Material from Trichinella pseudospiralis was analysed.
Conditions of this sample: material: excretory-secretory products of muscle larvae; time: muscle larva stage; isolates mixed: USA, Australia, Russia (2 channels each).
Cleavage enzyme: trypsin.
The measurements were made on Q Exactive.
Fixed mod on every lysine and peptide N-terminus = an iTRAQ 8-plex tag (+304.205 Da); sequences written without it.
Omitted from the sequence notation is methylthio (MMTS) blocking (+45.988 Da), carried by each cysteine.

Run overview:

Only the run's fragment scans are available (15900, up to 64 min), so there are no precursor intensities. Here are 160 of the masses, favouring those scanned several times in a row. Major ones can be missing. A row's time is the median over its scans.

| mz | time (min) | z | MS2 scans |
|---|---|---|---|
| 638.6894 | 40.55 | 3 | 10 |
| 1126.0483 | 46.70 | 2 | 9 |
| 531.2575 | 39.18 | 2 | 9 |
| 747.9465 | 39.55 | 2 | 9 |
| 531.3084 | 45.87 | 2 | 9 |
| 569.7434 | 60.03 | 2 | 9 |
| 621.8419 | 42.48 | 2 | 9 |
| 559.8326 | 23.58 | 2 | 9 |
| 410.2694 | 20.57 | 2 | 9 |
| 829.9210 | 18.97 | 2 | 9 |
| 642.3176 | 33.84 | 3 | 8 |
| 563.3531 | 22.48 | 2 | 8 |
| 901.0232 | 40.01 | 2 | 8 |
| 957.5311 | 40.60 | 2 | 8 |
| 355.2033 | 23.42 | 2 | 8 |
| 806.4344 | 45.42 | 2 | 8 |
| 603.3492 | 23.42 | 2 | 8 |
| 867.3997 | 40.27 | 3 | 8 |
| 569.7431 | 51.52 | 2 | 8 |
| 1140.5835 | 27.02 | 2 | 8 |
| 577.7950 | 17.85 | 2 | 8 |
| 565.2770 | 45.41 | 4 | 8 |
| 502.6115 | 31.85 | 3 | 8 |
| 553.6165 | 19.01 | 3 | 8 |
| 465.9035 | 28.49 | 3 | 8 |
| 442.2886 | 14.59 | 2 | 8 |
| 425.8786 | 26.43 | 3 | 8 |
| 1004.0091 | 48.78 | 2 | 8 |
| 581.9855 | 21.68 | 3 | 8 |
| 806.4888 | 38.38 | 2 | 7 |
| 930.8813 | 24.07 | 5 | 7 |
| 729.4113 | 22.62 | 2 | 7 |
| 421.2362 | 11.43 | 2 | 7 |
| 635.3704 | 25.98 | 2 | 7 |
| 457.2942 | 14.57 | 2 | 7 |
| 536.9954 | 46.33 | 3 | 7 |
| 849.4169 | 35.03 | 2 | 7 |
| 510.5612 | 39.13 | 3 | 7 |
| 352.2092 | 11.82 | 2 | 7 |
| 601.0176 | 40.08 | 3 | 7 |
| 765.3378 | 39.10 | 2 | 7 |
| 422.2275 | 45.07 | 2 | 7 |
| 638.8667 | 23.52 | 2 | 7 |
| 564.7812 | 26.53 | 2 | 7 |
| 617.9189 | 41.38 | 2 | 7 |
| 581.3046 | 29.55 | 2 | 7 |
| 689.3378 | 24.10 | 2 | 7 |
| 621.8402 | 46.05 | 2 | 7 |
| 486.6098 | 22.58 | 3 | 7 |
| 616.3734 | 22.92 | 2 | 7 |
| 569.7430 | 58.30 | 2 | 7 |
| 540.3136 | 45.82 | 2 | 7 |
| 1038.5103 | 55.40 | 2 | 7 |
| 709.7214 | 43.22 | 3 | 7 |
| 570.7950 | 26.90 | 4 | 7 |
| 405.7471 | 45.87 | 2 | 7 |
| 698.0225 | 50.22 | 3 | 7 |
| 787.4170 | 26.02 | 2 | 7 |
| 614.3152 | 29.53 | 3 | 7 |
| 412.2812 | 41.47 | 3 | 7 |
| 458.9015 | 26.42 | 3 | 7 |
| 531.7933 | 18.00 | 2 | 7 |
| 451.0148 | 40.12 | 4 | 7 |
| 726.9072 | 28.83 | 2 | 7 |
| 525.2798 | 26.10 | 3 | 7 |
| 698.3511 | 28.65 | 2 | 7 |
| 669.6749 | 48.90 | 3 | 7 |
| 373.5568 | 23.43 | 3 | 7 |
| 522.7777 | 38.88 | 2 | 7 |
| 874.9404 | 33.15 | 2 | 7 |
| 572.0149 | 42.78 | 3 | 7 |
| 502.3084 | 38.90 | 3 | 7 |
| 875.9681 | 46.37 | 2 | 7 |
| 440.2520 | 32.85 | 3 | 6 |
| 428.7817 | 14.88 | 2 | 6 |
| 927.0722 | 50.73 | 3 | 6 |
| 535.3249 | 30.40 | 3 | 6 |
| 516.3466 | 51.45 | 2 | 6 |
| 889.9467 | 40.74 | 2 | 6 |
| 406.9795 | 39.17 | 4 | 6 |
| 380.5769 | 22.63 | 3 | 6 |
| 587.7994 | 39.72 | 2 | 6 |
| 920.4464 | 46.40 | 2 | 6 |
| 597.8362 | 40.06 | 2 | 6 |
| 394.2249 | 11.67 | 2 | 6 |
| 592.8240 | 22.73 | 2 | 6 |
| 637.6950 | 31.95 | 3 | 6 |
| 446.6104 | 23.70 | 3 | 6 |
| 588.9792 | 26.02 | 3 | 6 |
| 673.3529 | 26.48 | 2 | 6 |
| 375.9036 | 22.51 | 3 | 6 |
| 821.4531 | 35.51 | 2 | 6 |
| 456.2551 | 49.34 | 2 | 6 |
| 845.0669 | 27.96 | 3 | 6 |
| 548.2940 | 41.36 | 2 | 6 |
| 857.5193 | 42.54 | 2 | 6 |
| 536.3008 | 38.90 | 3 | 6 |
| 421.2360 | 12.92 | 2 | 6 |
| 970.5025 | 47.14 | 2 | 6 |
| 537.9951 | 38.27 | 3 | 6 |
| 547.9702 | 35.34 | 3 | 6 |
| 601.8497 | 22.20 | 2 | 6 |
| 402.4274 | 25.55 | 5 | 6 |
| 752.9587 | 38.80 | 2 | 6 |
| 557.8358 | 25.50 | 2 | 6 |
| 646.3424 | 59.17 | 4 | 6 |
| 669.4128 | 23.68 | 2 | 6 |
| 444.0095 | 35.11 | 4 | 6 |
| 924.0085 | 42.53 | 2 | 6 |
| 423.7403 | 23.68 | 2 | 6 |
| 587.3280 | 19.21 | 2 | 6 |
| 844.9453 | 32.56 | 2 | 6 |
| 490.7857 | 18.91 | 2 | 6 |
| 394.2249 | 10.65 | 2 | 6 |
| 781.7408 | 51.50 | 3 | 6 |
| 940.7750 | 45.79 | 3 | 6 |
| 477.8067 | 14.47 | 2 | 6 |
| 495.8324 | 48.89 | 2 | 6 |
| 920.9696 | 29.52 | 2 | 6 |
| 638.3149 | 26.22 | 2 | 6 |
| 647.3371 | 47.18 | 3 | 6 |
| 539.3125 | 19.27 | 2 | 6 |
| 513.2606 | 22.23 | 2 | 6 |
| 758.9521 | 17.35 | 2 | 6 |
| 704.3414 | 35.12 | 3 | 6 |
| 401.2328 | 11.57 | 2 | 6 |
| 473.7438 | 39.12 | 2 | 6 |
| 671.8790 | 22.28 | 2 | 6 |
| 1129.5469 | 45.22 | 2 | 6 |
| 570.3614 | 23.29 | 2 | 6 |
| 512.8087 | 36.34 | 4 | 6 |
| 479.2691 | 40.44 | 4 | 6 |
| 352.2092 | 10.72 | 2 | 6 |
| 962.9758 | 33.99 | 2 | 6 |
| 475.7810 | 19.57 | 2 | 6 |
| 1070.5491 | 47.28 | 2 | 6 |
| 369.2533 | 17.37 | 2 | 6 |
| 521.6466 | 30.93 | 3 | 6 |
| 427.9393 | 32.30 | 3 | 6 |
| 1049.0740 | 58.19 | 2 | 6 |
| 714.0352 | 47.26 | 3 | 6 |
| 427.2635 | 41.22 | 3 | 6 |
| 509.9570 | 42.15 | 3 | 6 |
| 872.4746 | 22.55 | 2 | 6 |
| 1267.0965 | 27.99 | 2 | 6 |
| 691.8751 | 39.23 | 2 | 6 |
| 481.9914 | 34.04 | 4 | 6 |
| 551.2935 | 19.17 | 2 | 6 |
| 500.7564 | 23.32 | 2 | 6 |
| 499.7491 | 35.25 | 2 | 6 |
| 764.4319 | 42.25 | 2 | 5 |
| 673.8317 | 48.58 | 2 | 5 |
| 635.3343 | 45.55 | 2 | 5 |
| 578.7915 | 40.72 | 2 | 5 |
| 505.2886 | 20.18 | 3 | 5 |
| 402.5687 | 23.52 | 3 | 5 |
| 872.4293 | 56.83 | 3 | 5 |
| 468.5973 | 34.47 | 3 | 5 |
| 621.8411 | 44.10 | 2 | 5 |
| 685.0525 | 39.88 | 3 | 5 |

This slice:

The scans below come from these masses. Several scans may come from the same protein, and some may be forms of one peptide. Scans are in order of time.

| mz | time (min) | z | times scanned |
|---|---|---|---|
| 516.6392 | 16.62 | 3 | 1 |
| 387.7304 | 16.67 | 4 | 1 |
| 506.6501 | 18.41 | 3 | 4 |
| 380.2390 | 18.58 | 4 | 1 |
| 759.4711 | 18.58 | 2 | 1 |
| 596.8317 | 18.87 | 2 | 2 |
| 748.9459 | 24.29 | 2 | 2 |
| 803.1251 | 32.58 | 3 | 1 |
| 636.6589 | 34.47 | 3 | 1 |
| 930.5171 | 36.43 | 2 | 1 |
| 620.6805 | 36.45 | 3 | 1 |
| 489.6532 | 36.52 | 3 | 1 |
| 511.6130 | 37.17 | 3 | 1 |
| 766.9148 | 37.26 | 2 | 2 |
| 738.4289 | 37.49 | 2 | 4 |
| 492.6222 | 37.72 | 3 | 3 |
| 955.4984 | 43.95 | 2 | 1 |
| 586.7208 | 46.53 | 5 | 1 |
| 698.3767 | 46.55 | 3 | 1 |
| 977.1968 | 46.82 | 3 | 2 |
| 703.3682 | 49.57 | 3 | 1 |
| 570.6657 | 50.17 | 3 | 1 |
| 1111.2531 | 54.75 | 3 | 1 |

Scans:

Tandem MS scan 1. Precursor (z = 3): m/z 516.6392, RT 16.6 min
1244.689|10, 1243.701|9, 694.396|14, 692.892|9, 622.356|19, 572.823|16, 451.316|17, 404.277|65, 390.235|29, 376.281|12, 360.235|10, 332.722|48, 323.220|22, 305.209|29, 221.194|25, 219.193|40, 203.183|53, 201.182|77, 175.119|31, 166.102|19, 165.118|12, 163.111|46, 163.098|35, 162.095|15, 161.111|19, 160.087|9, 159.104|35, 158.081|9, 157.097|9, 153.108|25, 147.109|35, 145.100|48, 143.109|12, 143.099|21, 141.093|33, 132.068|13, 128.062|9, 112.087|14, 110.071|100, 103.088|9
Ranked matches:
  VIHDDKGR 0.95
Peak identities: 175.119 y1 | 332.722 y3++ | 390.235 y4++ | 572.823 y7++ | 404.277 b1 | 376.281 a1 | 110.071 Imm-H | 112.087 Imm-R-NH3 | 305.209 whole tag

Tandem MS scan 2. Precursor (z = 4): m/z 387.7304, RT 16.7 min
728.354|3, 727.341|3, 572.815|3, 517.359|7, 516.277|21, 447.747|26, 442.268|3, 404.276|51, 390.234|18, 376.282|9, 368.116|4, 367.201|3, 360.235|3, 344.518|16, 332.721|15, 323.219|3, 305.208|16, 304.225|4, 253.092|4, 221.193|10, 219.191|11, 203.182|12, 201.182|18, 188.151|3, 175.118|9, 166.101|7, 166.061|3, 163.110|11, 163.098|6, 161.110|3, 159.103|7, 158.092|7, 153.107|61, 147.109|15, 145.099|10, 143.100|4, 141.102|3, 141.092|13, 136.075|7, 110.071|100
Same neutral mass as scan 1, at another charge and at about the same time. Recurring here: that scan's b1, y1, y3++, y4++ and y7++.
Ranked matches:
  VIHDDKGR 0.99
Peak identities: 175.118 y1 | 332.721 y3++ | 390.234 y4++ | 447.747 y5++ | 516.277 y6++ | 344.518 y6+++ | 572.815 y7++ | 404.276 b1 | 517.359 b2 | 158.092 y1-NH3 | 376.282 a1 | 253.092 int. HD | 368.116 int. HDD | 110.071 Imm-H | 305.208 whole tag

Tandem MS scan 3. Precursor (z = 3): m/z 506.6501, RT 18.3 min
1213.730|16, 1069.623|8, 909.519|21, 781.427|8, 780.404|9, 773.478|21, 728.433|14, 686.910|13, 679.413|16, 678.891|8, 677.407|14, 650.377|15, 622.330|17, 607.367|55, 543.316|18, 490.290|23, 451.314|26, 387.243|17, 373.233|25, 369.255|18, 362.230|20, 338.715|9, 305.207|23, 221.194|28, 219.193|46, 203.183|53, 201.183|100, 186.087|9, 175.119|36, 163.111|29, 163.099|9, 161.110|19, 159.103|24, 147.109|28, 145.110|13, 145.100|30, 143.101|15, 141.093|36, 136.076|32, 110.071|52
Ranked matches:
  GQVRPPAGK 0.99
Peak identities: 451.314 y1 | 338.715 y4++ | 773.478 y5 | 387.243 y5++ | 362.230 b1 | 490.290 b2 | 373.233 b4++ | 728.433 b4-NH3

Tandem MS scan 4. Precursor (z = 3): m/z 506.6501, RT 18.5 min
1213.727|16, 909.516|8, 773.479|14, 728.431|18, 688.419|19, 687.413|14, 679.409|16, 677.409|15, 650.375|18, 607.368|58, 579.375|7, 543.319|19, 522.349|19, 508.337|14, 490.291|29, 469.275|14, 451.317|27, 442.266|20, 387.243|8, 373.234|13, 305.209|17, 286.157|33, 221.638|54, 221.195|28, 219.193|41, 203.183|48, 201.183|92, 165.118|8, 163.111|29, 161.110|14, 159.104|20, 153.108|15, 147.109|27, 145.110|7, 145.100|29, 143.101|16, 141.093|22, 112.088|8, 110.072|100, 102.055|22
The same precursor as scan 3 and at about the same time. Shared peaks include scan 3's b2, b4++, y1, y5 and y5++.
Ranked matches:
  GQVRPPAGK 0.90
Peak identities: 451.317 y1 | 508.337 y2 | 579.375 y3 | 773.479 y5 | 387.243 y5++ | 490.291 b2 | 373.234 b4++ | 728.431 b4-NH3 | 112.088 Imm-R-NH3 | 305.209 whole tag

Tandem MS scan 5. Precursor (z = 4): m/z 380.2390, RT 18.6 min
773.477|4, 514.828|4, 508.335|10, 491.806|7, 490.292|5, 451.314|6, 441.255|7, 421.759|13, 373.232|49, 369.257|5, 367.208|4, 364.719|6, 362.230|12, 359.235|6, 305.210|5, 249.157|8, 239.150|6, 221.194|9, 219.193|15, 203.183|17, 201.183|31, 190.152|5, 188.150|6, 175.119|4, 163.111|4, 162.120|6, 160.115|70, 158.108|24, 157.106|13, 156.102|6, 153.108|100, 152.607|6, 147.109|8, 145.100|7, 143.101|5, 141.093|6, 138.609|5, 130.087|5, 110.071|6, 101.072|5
Same neutral mass as scan 3, at another charge and at about the same time. Recurring here: scan 3's b1, b2, b4++, y1 and y5.
Ranked matches:
  GQVRPPAGK 0.99
Peak identities: 451.314 y1 | 508.335 y2 | 773.477 y5 | 514.828 y7++ | 362.230 b1 | 490.292 b2 | 373.232 b4++ | 421.759 b5++ | 364.719 b4-NH3++ | 101.072 Imm-Q | 305.210 whole tag

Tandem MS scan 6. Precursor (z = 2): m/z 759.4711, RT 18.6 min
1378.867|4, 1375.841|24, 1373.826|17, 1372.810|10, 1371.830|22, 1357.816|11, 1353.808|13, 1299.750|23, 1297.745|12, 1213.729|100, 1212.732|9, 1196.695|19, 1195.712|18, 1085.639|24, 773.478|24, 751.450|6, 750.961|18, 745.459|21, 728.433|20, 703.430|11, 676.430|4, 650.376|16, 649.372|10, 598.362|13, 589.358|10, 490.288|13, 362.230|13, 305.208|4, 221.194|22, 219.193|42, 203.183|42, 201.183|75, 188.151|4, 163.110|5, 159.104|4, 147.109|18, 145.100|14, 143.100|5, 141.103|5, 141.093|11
The same neutral mass as scan 5, at another charge and at about the same time. Recurring here: that scan's b1, b2 and y5.
Ranked matches:
  GQVRPPAGK 0.99
Peak identities: 676.430 y4 | 773.478 y5 | 362.230 b1 | 490.288 b2 | 589.358 b3 | 745.459 b4 | 728.433 b4-NH3 | 750.961 precursor-NH3++

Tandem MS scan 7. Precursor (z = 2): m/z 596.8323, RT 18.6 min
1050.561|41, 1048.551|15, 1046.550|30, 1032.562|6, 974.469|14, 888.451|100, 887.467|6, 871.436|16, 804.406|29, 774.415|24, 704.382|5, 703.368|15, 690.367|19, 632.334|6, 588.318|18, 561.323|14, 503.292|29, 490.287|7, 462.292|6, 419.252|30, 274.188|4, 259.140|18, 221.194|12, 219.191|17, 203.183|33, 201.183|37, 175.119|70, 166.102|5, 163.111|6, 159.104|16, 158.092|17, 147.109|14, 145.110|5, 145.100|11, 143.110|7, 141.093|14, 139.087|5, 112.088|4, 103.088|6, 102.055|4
Ranked matches:
  NAAENITR 0.99
Peak identities: 175.119 y1 | 503.292 y4 | 632.334 y5 | 703.368 y6 | 774.415 y7 | 419.252 b1 | 490.287 b2 | 561.323 b3 | 690.367 b4 | 804.406 b5 | 158.092 y1-NH3 | 259.140 y2-NH3 | 462.292 a2 | 588.318 precursor-NH3++ | 102.055 Imm-E | 112.088 Imm-R-NH3

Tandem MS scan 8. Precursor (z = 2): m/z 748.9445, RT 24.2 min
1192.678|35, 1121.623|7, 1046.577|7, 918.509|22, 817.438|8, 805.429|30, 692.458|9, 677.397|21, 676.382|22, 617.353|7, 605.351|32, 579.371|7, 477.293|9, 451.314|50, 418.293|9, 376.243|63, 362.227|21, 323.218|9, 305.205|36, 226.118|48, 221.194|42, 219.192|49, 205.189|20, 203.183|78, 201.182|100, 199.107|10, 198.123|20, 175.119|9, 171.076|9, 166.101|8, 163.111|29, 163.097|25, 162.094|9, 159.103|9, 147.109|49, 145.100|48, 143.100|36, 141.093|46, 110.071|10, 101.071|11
Ranked matches:
  ATQAELQK 0.95
Peak identities: 451.314 y1 | 579.371 y2 | 692.458 y3 | 376.243 b1 | 477.293 b2 | 605.351 b3 | 676.382 b4 | 805.429 b5 | 918.509 b6 | 1046.577 b7 | 101.071 Imm-Q

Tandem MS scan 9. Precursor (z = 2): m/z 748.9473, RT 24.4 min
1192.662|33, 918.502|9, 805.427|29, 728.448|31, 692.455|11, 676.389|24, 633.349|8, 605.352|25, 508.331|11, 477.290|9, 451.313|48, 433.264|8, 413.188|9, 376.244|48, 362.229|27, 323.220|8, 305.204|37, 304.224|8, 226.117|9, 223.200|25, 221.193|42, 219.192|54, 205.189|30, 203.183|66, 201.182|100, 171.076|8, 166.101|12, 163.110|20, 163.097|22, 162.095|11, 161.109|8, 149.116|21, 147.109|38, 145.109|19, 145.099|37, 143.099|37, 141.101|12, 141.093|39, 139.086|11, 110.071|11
The same precursor as scan 8 and at about the same time. The peaks in common include that scan's b1, b2, b3, b4, b5, b6, y1 and y3.
Ranked matches:
  ATQAELQK 0.85
  something else 0.15
Peak identities: 451.313 y1 | 692.455 y3 | 376.244 b1 | 477.290 b2 | 605.352 b3 | 676.389 b4 | 805.427 b5 | 918.502 b6

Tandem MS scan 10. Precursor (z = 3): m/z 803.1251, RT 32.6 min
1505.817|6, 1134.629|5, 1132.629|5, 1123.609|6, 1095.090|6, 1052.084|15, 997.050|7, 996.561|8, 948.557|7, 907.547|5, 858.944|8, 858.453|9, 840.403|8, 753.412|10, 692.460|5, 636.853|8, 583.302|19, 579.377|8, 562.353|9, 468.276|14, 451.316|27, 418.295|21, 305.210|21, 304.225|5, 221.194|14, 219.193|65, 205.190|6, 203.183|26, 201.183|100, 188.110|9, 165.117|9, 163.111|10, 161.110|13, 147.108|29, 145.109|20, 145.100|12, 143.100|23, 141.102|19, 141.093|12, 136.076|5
Ranked matches:
  YDQEKVESQIQK 0.99
Peak identities: 451.316 y1 | 579.377 y2 | 692.460 y3 | 907.547 y5 | 468.276 b1 | 583.302 b2 | 840.403 b4 | 636.853 b5++ | 858.453 b9++ | 562.353 y2-NH3 | 136.076 Imm-Y | 305.210 whole tag

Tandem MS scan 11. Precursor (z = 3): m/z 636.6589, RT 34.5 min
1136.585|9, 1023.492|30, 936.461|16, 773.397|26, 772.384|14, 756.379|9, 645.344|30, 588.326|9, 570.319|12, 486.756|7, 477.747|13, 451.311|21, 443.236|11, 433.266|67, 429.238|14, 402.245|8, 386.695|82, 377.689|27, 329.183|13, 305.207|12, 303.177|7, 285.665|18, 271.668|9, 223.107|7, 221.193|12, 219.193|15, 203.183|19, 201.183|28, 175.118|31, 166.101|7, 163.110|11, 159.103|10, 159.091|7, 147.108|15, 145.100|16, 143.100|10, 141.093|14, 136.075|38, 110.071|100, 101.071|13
Ranked matches:
  QHSDISYQGWVQR 0.75
  something else 0.25
Peak identities: 175.118 y1 | 303.177 y2 | 402.245 y3 | 588.326 y4 | 645.344 y5 | 773.397 y6 | 936.461 y7 | 1023.492 y8 | 1136.585 y9 | 433.266 b1 | 570.319 b2 | 285.665 b2++ | 329.183 b3++ | 772.384 b4 | 386.695 b4++ | 443.236 b5++ | 486.756 b6++ | 756.379 y6-NH3 | 377.689 b4-H2O++ | 477.747 b6-H2O++ | 101.071 Imm-Q | 110.071 Imm-H | 136.075 Imm-Y | 159.091 Imm-W

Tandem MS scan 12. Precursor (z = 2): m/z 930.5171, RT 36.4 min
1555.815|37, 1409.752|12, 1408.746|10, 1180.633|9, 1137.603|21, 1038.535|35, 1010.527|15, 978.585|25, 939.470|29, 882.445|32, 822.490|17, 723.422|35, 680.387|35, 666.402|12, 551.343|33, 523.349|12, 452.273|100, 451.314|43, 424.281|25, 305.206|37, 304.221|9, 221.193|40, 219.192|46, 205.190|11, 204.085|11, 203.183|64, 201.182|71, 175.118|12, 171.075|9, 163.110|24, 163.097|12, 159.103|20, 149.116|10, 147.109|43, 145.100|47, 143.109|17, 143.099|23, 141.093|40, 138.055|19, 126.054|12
Ranked matches:
  FVESDGVVGSQK 0.99
Peak identities: 451.314 y1 | 666.402 y3 | 723.422 y4 | 822.490 y5 | 978.585 y7 | 1180.633 y9 | 1408.746 y11 | 452.273 b1 | 551.343 b2 | 680.387 b3 | 882.445 b5 | 939.470 b6 | 1038.535 b7 | 1137.603 b8 | 424.281 a1 | 523.349 a2 | 1409.752 y11 iso1

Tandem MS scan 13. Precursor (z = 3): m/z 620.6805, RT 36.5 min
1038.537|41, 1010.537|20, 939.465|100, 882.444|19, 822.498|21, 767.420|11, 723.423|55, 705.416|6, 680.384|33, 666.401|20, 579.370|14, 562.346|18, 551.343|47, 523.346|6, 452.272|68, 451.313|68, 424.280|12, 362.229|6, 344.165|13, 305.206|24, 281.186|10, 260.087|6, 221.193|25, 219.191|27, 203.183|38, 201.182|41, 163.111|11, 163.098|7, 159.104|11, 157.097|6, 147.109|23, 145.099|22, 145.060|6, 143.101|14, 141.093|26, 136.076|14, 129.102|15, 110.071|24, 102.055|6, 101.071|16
Same neutral mass as scan 12, in a different charge state and at about the same time. The peaks in common include that scan's b3, b5, b6, b7, y1, y3, y4 and y5.
Ranked matches:
  FVESDGVVGSQK 0.99
Peak identities: 451.313 y1 | 579.370 y2 | 666.401 y3 | 723.423 y4 | 822.498 y5 | 452.272 b1 | 551.343 b2 | 680.384 b3 | 767.420 b4 | 882.444 b5 | 939.465 b6 | 1038.537 b7 | 562.346 y2-NH3 | 705.416 y4-H2O | 424.280 a1 | 523.346 a2 | 1010.537 a7 | 129.102 int. GV-CO | 145.060 int. GS | 157.097 int. GV | 260.087 int. SDG | 101.071 Imm-Q | 102.055 Imm-E

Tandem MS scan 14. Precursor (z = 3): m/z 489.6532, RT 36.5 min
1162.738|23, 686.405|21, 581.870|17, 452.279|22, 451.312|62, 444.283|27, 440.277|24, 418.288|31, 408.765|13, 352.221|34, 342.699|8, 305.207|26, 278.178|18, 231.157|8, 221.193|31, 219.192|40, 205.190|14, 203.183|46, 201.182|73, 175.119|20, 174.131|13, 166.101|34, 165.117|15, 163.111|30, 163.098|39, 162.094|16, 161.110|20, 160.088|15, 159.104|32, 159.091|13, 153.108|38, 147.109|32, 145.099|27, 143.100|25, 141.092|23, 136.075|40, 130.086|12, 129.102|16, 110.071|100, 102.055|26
Ranked matches:
  RLELSLK 0.80
  something else 0.20
Peak identities: 451.312 y1 | 231.157 b1++ | 352.221 b3++ | 408.765 b4++ | 452.279 b5++ | 686.405 b3-NH3 | 102.055 Imm-E | 305.207 whole tag

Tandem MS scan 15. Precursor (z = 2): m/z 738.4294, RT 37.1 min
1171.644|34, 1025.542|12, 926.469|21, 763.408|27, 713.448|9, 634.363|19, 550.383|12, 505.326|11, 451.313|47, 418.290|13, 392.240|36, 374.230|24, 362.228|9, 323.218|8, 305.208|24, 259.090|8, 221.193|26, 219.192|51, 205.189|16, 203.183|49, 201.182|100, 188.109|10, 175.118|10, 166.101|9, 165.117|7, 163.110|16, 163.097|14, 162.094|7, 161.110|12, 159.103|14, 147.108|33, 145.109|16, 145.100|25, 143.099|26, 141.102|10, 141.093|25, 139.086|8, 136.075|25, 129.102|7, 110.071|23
Ranked matches:
  SIEEYVK 0.99
Peak identities: 451.313 y1 | 550.383 y2 | 713.448 y3 | 392.240 b1 | 505.326 b2 | 634.363 b3 | 763.408 b4 | 926.469 b5 | 1025.542 b6 | 136.075 Imm-Y | 305.208 whole tag

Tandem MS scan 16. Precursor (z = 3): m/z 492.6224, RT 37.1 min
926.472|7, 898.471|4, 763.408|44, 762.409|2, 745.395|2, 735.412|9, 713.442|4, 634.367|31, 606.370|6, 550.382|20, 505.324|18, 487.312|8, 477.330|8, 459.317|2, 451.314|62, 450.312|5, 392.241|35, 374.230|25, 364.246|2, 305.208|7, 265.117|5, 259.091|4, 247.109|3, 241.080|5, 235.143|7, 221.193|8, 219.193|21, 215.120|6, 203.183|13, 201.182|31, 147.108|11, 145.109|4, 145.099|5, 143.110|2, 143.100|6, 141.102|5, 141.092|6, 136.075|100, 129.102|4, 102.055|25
Same neutral mass as scan 15, at another charge and at about the same time. The peaks in common include that scan's b1, b2, b3, b4, b5, y1, y2 and y3.
Ranked matches:
  SIEEYVK 0.99
Peak identities: 451.314 y1 | 550.382 y2 | 713.442 y3 | 392.241 b1 | 505.324 b2 | 634.367 b3 | 763.408 b4 | 926.472 b5 | 487.312 b2-H2O | 745.395 b4-H2O | 364.246 a1 | 477.330 a2 | 606.370 a3 | 735.412 a4 | 898.471 a5 | 241.080 int. EE-H2O | 259.091 int. EE | 102.055 Imm-E | 136.075 Imm-Y | 305.208 whole tag

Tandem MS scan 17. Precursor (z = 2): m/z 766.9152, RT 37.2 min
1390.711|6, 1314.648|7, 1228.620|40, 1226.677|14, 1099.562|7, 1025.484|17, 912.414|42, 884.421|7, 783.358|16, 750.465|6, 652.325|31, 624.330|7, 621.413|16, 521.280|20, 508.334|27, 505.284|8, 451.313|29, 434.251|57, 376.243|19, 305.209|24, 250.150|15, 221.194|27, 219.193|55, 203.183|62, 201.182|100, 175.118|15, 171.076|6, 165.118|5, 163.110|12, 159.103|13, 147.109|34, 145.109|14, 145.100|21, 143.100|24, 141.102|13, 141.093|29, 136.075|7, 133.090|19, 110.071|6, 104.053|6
Ranked matches:
  ESMMEIGK 0.99
Peak identities: 451.313 y1 | 508.334 y2 | 621.413 y3 | 750.465 y4 | 1099.562 y7 | 434.251 b1 | 521.280 b2 | 652.325 b3 | 783.358 b4 | 912.414 b5 | 1025.484 b6 | 624.330 a3 | 104.053 Imm-M | 305.209 whole tag

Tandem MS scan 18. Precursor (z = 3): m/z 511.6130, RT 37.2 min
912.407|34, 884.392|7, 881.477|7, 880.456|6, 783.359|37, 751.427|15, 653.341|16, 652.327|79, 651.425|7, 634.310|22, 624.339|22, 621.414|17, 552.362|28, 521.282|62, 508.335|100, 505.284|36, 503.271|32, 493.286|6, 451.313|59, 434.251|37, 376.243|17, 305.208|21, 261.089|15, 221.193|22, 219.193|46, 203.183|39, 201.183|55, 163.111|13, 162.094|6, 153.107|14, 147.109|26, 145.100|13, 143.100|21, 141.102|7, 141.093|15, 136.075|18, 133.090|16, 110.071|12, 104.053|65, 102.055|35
Same neutral mass as scan 17, in a different charge state and at about the same time. The peaks in common include scan 17's b1, b2, b3, b4, b5, y1, y2 and y3.
Ranked matches:
  ESMMEIGK 0.99
Peak identities: 451.313 y1 | 508.335 y2 | 621.414 y3 | 434.251 b1 | 521.282 b2 | 652.327 b3 | 783.359 b4 | 912.407 b5 | 503.271 b2-H2O | 634.310 b3-H2O | 493.286 a2 | 261.089 int. ME | 102.055 Imm-E | 104.053 Imm-M | 305.208 whole tag

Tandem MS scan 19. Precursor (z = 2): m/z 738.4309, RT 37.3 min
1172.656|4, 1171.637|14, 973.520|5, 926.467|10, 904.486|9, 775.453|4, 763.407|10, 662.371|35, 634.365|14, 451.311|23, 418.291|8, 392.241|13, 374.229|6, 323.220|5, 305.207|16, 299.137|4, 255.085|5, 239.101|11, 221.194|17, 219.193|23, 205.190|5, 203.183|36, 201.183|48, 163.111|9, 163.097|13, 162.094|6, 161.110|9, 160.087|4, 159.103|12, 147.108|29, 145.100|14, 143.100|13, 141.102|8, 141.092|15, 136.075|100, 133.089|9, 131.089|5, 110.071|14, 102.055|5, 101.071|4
Same neutral mass as scan 16, at another charge and at about the same time. The peaks in common include that scan's b1, b3, b4, b5 and y1.
Ranked matches:
  SIEEYVK 0.95
Peak identities: 451.311 y1 | 392.241 b1 | 634.365 b3 | 763.407 b4 | 926.467 b5 | 102.055 Imm-E | 136.075 Imm-Y

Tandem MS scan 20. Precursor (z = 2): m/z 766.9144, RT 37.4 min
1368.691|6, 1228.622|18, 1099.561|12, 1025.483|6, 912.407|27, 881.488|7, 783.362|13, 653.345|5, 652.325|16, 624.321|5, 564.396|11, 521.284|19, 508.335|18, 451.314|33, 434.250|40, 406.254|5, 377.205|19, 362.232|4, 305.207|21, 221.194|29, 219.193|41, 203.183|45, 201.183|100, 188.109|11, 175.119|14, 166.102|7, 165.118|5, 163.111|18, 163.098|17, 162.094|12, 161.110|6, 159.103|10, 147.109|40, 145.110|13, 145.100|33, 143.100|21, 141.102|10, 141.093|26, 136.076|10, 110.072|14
Same precursor as scan 17 and at about the same time. Shared peaks include scan 17's b2, b3, b4, b5, b6, y1, y2 and y7.
Ranked matches:
  ESMMEIGK 0.99
Peak identities: 451.314 y1 | 508.335 y2 | 881.488 y5 | 1099.561 y7 | 434.250 b1 | 521.284 b2 | 652.325 b3 | 783.362 b4 | 912.407 b5 | 1025.483 b6 | 406.254 a1 | 624.321 a3

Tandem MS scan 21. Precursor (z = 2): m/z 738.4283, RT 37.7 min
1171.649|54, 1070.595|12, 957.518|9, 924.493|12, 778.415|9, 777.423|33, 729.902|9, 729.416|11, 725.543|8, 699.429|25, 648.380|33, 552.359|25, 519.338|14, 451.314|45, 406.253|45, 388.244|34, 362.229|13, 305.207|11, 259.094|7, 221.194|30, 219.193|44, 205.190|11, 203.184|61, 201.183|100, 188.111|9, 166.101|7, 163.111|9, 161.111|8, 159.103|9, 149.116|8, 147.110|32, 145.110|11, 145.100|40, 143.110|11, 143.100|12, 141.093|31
Ranked matches:
  TLEEFTK 0.99
Peak identities: 451.314 y1 | 552.359 y2 | 699.429 y3 | 957.518 y5 | 1070.595 y6 | 406.253 b1 | 519.338 b2 | 648.380 b3 | 777.423 b4 | 924.493 b5 | 729.416 precursor-H2O++ | 729.902 precursor-NH3++ | 305.207 whole tag

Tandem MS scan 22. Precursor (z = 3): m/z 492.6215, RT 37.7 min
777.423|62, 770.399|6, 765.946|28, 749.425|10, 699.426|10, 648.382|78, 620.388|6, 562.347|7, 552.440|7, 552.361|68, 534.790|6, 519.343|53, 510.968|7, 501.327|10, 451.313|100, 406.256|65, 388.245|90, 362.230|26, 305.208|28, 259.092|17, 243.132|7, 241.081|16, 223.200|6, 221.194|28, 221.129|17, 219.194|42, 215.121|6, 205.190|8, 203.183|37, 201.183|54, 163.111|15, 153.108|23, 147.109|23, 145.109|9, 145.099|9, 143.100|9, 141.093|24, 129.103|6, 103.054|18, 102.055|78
Same neutral mass as scan 21, at another charge and at about the same time. The peaks in common include scan 21's b1, b2, b3, b4, y1, y2 and y3.
Ranked matches:
  TLEEFTK 0.99
Peak identities: 451.313 y1 | 552.361 y2 | 699.426 y3 | 406.256 b1 | 519.343 b2 | 648.382 b3 | 777.423 b4 | 501.327 b2-H2O | 620.388 a3 | 749.425 a4 | 241.081 int. EE-H2O | 243.132 int. LE | 259.092 int. EE | 102.055 Imm-E | 305.208 whole tag

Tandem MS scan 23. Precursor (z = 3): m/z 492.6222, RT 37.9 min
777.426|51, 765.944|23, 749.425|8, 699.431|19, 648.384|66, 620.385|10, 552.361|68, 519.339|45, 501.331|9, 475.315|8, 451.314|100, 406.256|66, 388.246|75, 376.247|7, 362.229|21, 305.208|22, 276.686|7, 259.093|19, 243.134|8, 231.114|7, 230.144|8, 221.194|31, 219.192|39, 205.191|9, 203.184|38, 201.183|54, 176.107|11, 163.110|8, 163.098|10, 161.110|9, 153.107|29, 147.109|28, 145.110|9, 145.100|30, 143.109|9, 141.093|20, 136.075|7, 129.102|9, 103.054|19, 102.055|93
The same precursor as scan 22 and at about the same time. Shared peaks include that scan's b1, b2, b3, b4, y1, y2 and y3.
Ranked matches:
  TLEEFTK 0.99
Peak identities: 451.314 y1 | 552.361 y2 | 276.686 y2++ | 699.431 y3 | 406.256 b1 | 519.339 b2 | 648.384 b3 | 777.426 b4 | 501.331 b2-H2O | 620.385 a3 | 749.425 a4 | 102.055 Imm-E | 305.208 whole tag

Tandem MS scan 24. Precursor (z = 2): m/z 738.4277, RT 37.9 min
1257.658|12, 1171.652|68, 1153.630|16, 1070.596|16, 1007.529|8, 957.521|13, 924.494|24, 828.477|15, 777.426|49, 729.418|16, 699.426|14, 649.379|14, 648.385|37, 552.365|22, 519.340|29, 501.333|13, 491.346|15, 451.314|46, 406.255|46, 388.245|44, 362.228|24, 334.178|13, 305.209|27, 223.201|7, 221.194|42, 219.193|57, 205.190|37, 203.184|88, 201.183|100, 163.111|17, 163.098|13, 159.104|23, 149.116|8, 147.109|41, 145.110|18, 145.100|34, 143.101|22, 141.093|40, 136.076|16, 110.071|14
The same precursor as scan 21 and at about the same time. The peaks in common include that scan's b3, b4, b5, y1, y2, y3, y5 and y6.
Ranked matches:
  TLEEFTK 0.99
Peak identities: 451.314 y1 | 552.365 y2 | 699.426 y3 | 828.477 y4 | 957.521 y5 | 1070.596 y6 | 406.255 b1 | 519.340 b2 | 648.385 b3 | 777.426 b4 | 924.494 b5 | 501.333 b2-H2O | 1007.529 b6-H2O | 491.346 a2 | 729.418 precursor-H2O++ | 305.209 whole tag

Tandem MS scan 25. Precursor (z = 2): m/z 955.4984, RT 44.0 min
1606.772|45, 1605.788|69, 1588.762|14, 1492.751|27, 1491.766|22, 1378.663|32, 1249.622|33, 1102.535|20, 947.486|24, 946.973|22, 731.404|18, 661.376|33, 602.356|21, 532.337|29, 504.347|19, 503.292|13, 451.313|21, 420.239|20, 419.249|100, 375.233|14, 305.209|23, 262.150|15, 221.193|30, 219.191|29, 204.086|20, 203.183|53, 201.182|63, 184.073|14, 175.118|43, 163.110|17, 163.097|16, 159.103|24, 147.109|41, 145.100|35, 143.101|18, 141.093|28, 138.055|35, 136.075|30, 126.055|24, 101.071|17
Ranked matches:
  NLEFNQEEVQLSR 0.99
Peak identities: 175.118 y1 | 262.150 y2 | 375.233 y3 | 503.292 y4 | 602.356 y5 | 731.404 y6 | 1102.535 y9 | 1249.622 y10 | 1378.663 y11 | 1491.766 y12 | 419.249 b1 | 532.337 b2 | 661.376 b3 | 504.347 a2 | 946.973 precursor-NH3++ | 101.071 Imm-Q | 305.209 whole tag

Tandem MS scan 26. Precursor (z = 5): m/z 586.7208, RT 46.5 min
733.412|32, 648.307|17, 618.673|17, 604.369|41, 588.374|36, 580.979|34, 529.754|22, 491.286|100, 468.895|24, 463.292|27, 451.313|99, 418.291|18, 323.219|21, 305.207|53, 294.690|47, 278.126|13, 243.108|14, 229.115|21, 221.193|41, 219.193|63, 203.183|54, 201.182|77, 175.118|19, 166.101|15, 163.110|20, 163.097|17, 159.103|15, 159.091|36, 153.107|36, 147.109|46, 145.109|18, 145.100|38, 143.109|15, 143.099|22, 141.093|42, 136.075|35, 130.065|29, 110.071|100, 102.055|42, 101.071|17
Ranked matches:
  WLETNQLAEKDEFEHK 0.90
Peak identities: 451.313 y1 | 588.374 y2 | 294.690 y2++ | 580.979 y9+++ | 618.673 y10+++ | 491.286 b1 | 604.369 b2 | 733.412 b3 | 463.292 a1 | 101.071 Imm-Q | 102.055 Imm-E | 110.071 Imm-H | 159.091 Imm-W | 305.207 whole tag

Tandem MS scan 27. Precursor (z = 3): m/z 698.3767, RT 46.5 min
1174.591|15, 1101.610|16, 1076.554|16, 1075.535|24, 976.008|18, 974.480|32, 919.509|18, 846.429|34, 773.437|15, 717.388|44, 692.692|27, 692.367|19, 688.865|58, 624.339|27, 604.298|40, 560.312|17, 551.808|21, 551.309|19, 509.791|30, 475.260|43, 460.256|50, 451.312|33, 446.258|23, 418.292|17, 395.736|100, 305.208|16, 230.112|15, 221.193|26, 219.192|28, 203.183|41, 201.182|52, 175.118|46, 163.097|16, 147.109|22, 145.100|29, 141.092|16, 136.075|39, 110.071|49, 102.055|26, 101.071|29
Ranked matches:
  TRLDEVTQELEATQR 0.99
Peak identities: 175.118 y1 | 475.260 y4 | 604.298 y5 | 717.388 y6 | 846.429 y7 | 974.480 y8 | 1075.535 y9 | 1174.591 y10 | 395.736 b4++ | 919.509 b5 | 460.256 b5++ | 509.791 b6++ | 560.312 b7++ | 624.339 b8++ | 688.865 b9++ | 773.437 b4-NH3 | 1101.610 b7-H2O | 551.309 b7-H2O++ | 551.808 b7-NH3++ | 692.367 precursor-H2O+++ | 692.692 precursor-NH3+++ | 230.112 int. TQ | 101.071 Imm-Q | 102.055 Imm-E | 305.208 whole tag

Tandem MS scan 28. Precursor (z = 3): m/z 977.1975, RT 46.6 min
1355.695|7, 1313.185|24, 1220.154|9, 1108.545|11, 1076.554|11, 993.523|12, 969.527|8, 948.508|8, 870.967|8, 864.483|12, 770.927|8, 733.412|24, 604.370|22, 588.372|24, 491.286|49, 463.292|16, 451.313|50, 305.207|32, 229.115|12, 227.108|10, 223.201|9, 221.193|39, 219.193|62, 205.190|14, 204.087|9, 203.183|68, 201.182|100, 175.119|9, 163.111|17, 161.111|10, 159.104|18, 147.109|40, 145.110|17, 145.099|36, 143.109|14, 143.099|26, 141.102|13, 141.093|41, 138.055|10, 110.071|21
Same neutral mass as scan 26, in a different charge state and at about the same time. Shared peaks include scan 26's b1, b2, b3, y1 and y2.
Ranked matches:
  WLETNQLAEKDEFEHK 0.99
Peak identities: 451.313 y1 | 588.372 y2 | 864.483 y4 | 993.523 y5 | 1108.545 y6 | 770.927 y7++ | 870.967 y9++ | 1220.154 y15++ | 491.286 b1 | 604.370 b2 | 733.412 b3 | 948.508 b5 | 1076.554 b6 | 463.292 a1 | 110.071 Imm-H

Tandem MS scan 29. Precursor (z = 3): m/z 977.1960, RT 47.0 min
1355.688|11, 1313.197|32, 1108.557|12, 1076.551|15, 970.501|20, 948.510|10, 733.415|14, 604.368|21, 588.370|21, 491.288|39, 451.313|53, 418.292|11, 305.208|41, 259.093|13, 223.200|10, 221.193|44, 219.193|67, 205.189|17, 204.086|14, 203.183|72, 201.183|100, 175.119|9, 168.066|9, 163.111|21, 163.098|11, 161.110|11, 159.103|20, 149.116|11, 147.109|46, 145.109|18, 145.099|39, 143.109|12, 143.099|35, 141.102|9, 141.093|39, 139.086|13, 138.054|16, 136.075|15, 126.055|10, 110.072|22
Same neutral mass as scan 26, in a different charge state. The peaks in common include that scan's b1, b2, b3, y1 and y2.
Ranked matches:
  WLETNQLAEKDEFEHK 0.99
Peak identities: 451.313 y1 | 588.370 y2 | 1108.557 y6 | 491.288 b1 | 604.368 b2 | 733.415 b3 | 948.510 b5 | 1076.551 b6 | 110.072 Imm-H | 305.208 whole tag

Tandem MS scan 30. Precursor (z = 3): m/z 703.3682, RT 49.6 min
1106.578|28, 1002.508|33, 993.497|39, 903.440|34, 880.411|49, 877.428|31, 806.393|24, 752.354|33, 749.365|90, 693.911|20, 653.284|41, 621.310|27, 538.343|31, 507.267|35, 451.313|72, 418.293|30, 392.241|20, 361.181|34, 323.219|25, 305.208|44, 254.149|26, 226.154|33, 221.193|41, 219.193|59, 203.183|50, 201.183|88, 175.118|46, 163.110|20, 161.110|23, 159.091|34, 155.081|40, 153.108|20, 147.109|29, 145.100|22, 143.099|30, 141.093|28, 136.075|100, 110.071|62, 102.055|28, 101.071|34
Ranked matches:
  SDNQPGVLIQVYEGER 0.99
Peak identities: 175.118 y1 | 361.181 y3 | 653.284 y5 | 752.354 y6 | 880.411 y7 | 993.497 y8 | 1106.578 y9 | 392.241 b1 | 507.267 b2 | 621.310 b3 | 749.365 b4 | 903.440 b6 | 1002.508 b7 | 254.149 int. PGV | 101.071 Imm-Q | 102.055 Imm-E | 136.075 Imm-Y | 305.208 whole tag

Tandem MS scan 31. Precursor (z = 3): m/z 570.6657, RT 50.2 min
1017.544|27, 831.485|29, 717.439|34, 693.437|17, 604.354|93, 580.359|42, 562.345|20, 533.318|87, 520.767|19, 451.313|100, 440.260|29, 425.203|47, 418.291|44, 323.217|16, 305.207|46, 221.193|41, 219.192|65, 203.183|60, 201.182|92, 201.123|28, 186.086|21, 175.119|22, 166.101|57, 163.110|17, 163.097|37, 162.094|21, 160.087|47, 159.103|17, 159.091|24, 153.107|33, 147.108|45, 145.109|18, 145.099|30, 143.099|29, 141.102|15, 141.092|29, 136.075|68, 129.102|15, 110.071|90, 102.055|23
Ranked matches:
  LDALNADLEK 0.99
Peak identities: 451.313 y1 | 580.359 y2 | 693.437 y3 | 440.260 y5++ | 418.291 b1 | 533.318 b2 | 604.354 b3 | 717.439 b4 | 831.485 b5 | 1017.544 b7 | 562.345 y2-H2O | 102.055 Imm-E | 305.207 whole tag

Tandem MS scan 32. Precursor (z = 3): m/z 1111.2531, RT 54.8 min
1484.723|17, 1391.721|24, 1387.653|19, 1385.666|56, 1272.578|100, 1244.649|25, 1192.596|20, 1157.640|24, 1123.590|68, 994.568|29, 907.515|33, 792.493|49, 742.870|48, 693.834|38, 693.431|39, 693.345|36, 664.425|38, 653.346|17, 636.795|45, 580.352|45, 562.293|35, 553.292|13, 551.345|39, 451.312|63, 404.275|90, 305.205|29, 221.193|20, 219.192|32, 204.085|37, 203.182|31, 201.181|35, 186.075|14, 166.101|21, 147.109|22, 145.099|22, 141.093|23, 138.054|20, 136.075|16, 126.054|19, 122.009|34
Ranked matches:
  VFCALTTTFYRNLSQIDEWIEK 0.70
  something else 0.30
Peak identities: 451.312 y1 | 580.352 y2 | 693.431 y3 | 562.293 y6++ | 404.275 b1 | 551.345 b2 | 553.292 y6-H2O++ | 136.075 Imm-Y

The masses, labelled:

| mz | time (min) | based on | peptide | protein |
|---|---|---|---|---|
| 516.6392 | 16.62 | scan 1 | VIHDDKGR | GlyP |
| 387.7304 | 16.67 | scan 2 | VIHDDKGR | GlyP |
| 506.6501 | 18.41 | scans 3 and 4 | GQVRPPAGK | Uncharacterized protein (A0A0V1FYF7) |
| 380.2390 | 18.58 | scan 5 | GQVRPPAGK | Uncharacterized protein (A0A0V1FYF7) |
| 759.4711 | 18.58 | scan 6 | GQVRPPAGK | Uncharacterized protein (A0A0V1FYF7) |
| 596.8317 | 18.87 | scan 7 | NAAENITR | GlyP |
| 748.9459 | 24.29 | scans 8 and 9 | ATQAELQK | unc-15 |
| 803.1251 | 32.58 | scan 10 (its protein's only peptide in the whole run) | YDQEKVESQIQK | Uncharacterized protein (A0A0V1FXW8) (rests on one peptide) |
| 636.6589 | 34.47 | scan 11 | QHSDISYQGWVQR (uncertain) | - |
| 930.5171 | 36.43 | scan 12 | FVESDGVVGSQK | pdi-2 |
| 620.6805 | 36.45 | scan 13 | FVESDGVVGSQK | pdi-2 |
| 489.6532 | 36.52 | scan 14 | RLELSLK (uncertain) | Moe, if the peptide is right |
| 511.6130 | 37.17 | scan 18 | ESMMEIGK | Uncharacterized protein (A0A0V1FYF7) |
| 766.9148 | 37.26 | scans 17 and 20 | ESMMEIGK | Uncharacterized protein (A0A0V1FYF7) |
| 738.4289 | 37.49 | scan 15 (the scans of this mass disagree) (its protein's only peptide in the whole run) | SIEEYVK | tpi1 (rests on one peptide) |
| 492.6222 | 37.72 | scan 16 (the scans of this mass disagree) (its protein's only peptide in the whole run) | SIEEYVK | tpi1 (rests on one peptide) |
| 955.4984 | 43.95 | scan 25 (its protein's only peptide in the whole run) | NLEFNQEEVQLSR | PDAP1 (rests on one peptide) |
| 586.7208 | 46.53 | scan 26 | WLETNQLAEKDEFEHK | HSP70 |
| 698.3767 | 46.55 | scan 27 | TRLDEVTQELEATQR | unc-15 |
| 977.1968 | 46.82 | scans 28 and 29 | WLETNQLAEKDEFEHK | HSP70 |
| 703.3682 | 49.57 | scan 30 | SDNQPGVLIQVYEGER | HSP70 |
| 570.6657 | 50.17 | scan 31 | LDALNADLEK | Moe |
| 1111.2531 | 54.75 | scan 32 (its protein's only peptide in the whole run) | VFCALTTTFYRNLSQIDEWIEK (uncertain) | sls, if the peptide is right (rests on one peptide) |

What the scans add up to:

- Scans 1, 2 and 7: 2 peptides of Alpha-1,4 glucan phosphorylase (GlyP, A0A0V1JKF4). These scans cover residues 212-219 and 277-284 of its 902 residues.
- Scans 3, 4, 5, 6, 17, 18 and 20: 2 peptides of Uncharacterized protein (T4D_8843, A0A0V1FYF7). These scans cover residues 43-50 and 58-66 of its 81 residues.
- Scans 8, 9 and 27: 2 peptides of Paramyosin (unc-15, A0A0V1FHT0). These scans cover residues 431-445 and 449-456 of its 921 residues.
- Scans 12, 13, 21, 22, 23 and 24: 2 peptides of Protein disulfide-isomerase (pdi-2, A0A0V1IVF8). These scans cover residues 288-294 and 485-496 of its 514 residues.
- Scans 26, 28, 29 and 30: 2 peptides of Malate dehydrogenase, mitochondrial (HSP70, A0A0V1EXT1). These scans cover residues 436-451 and 584-599 of its 1190 residues.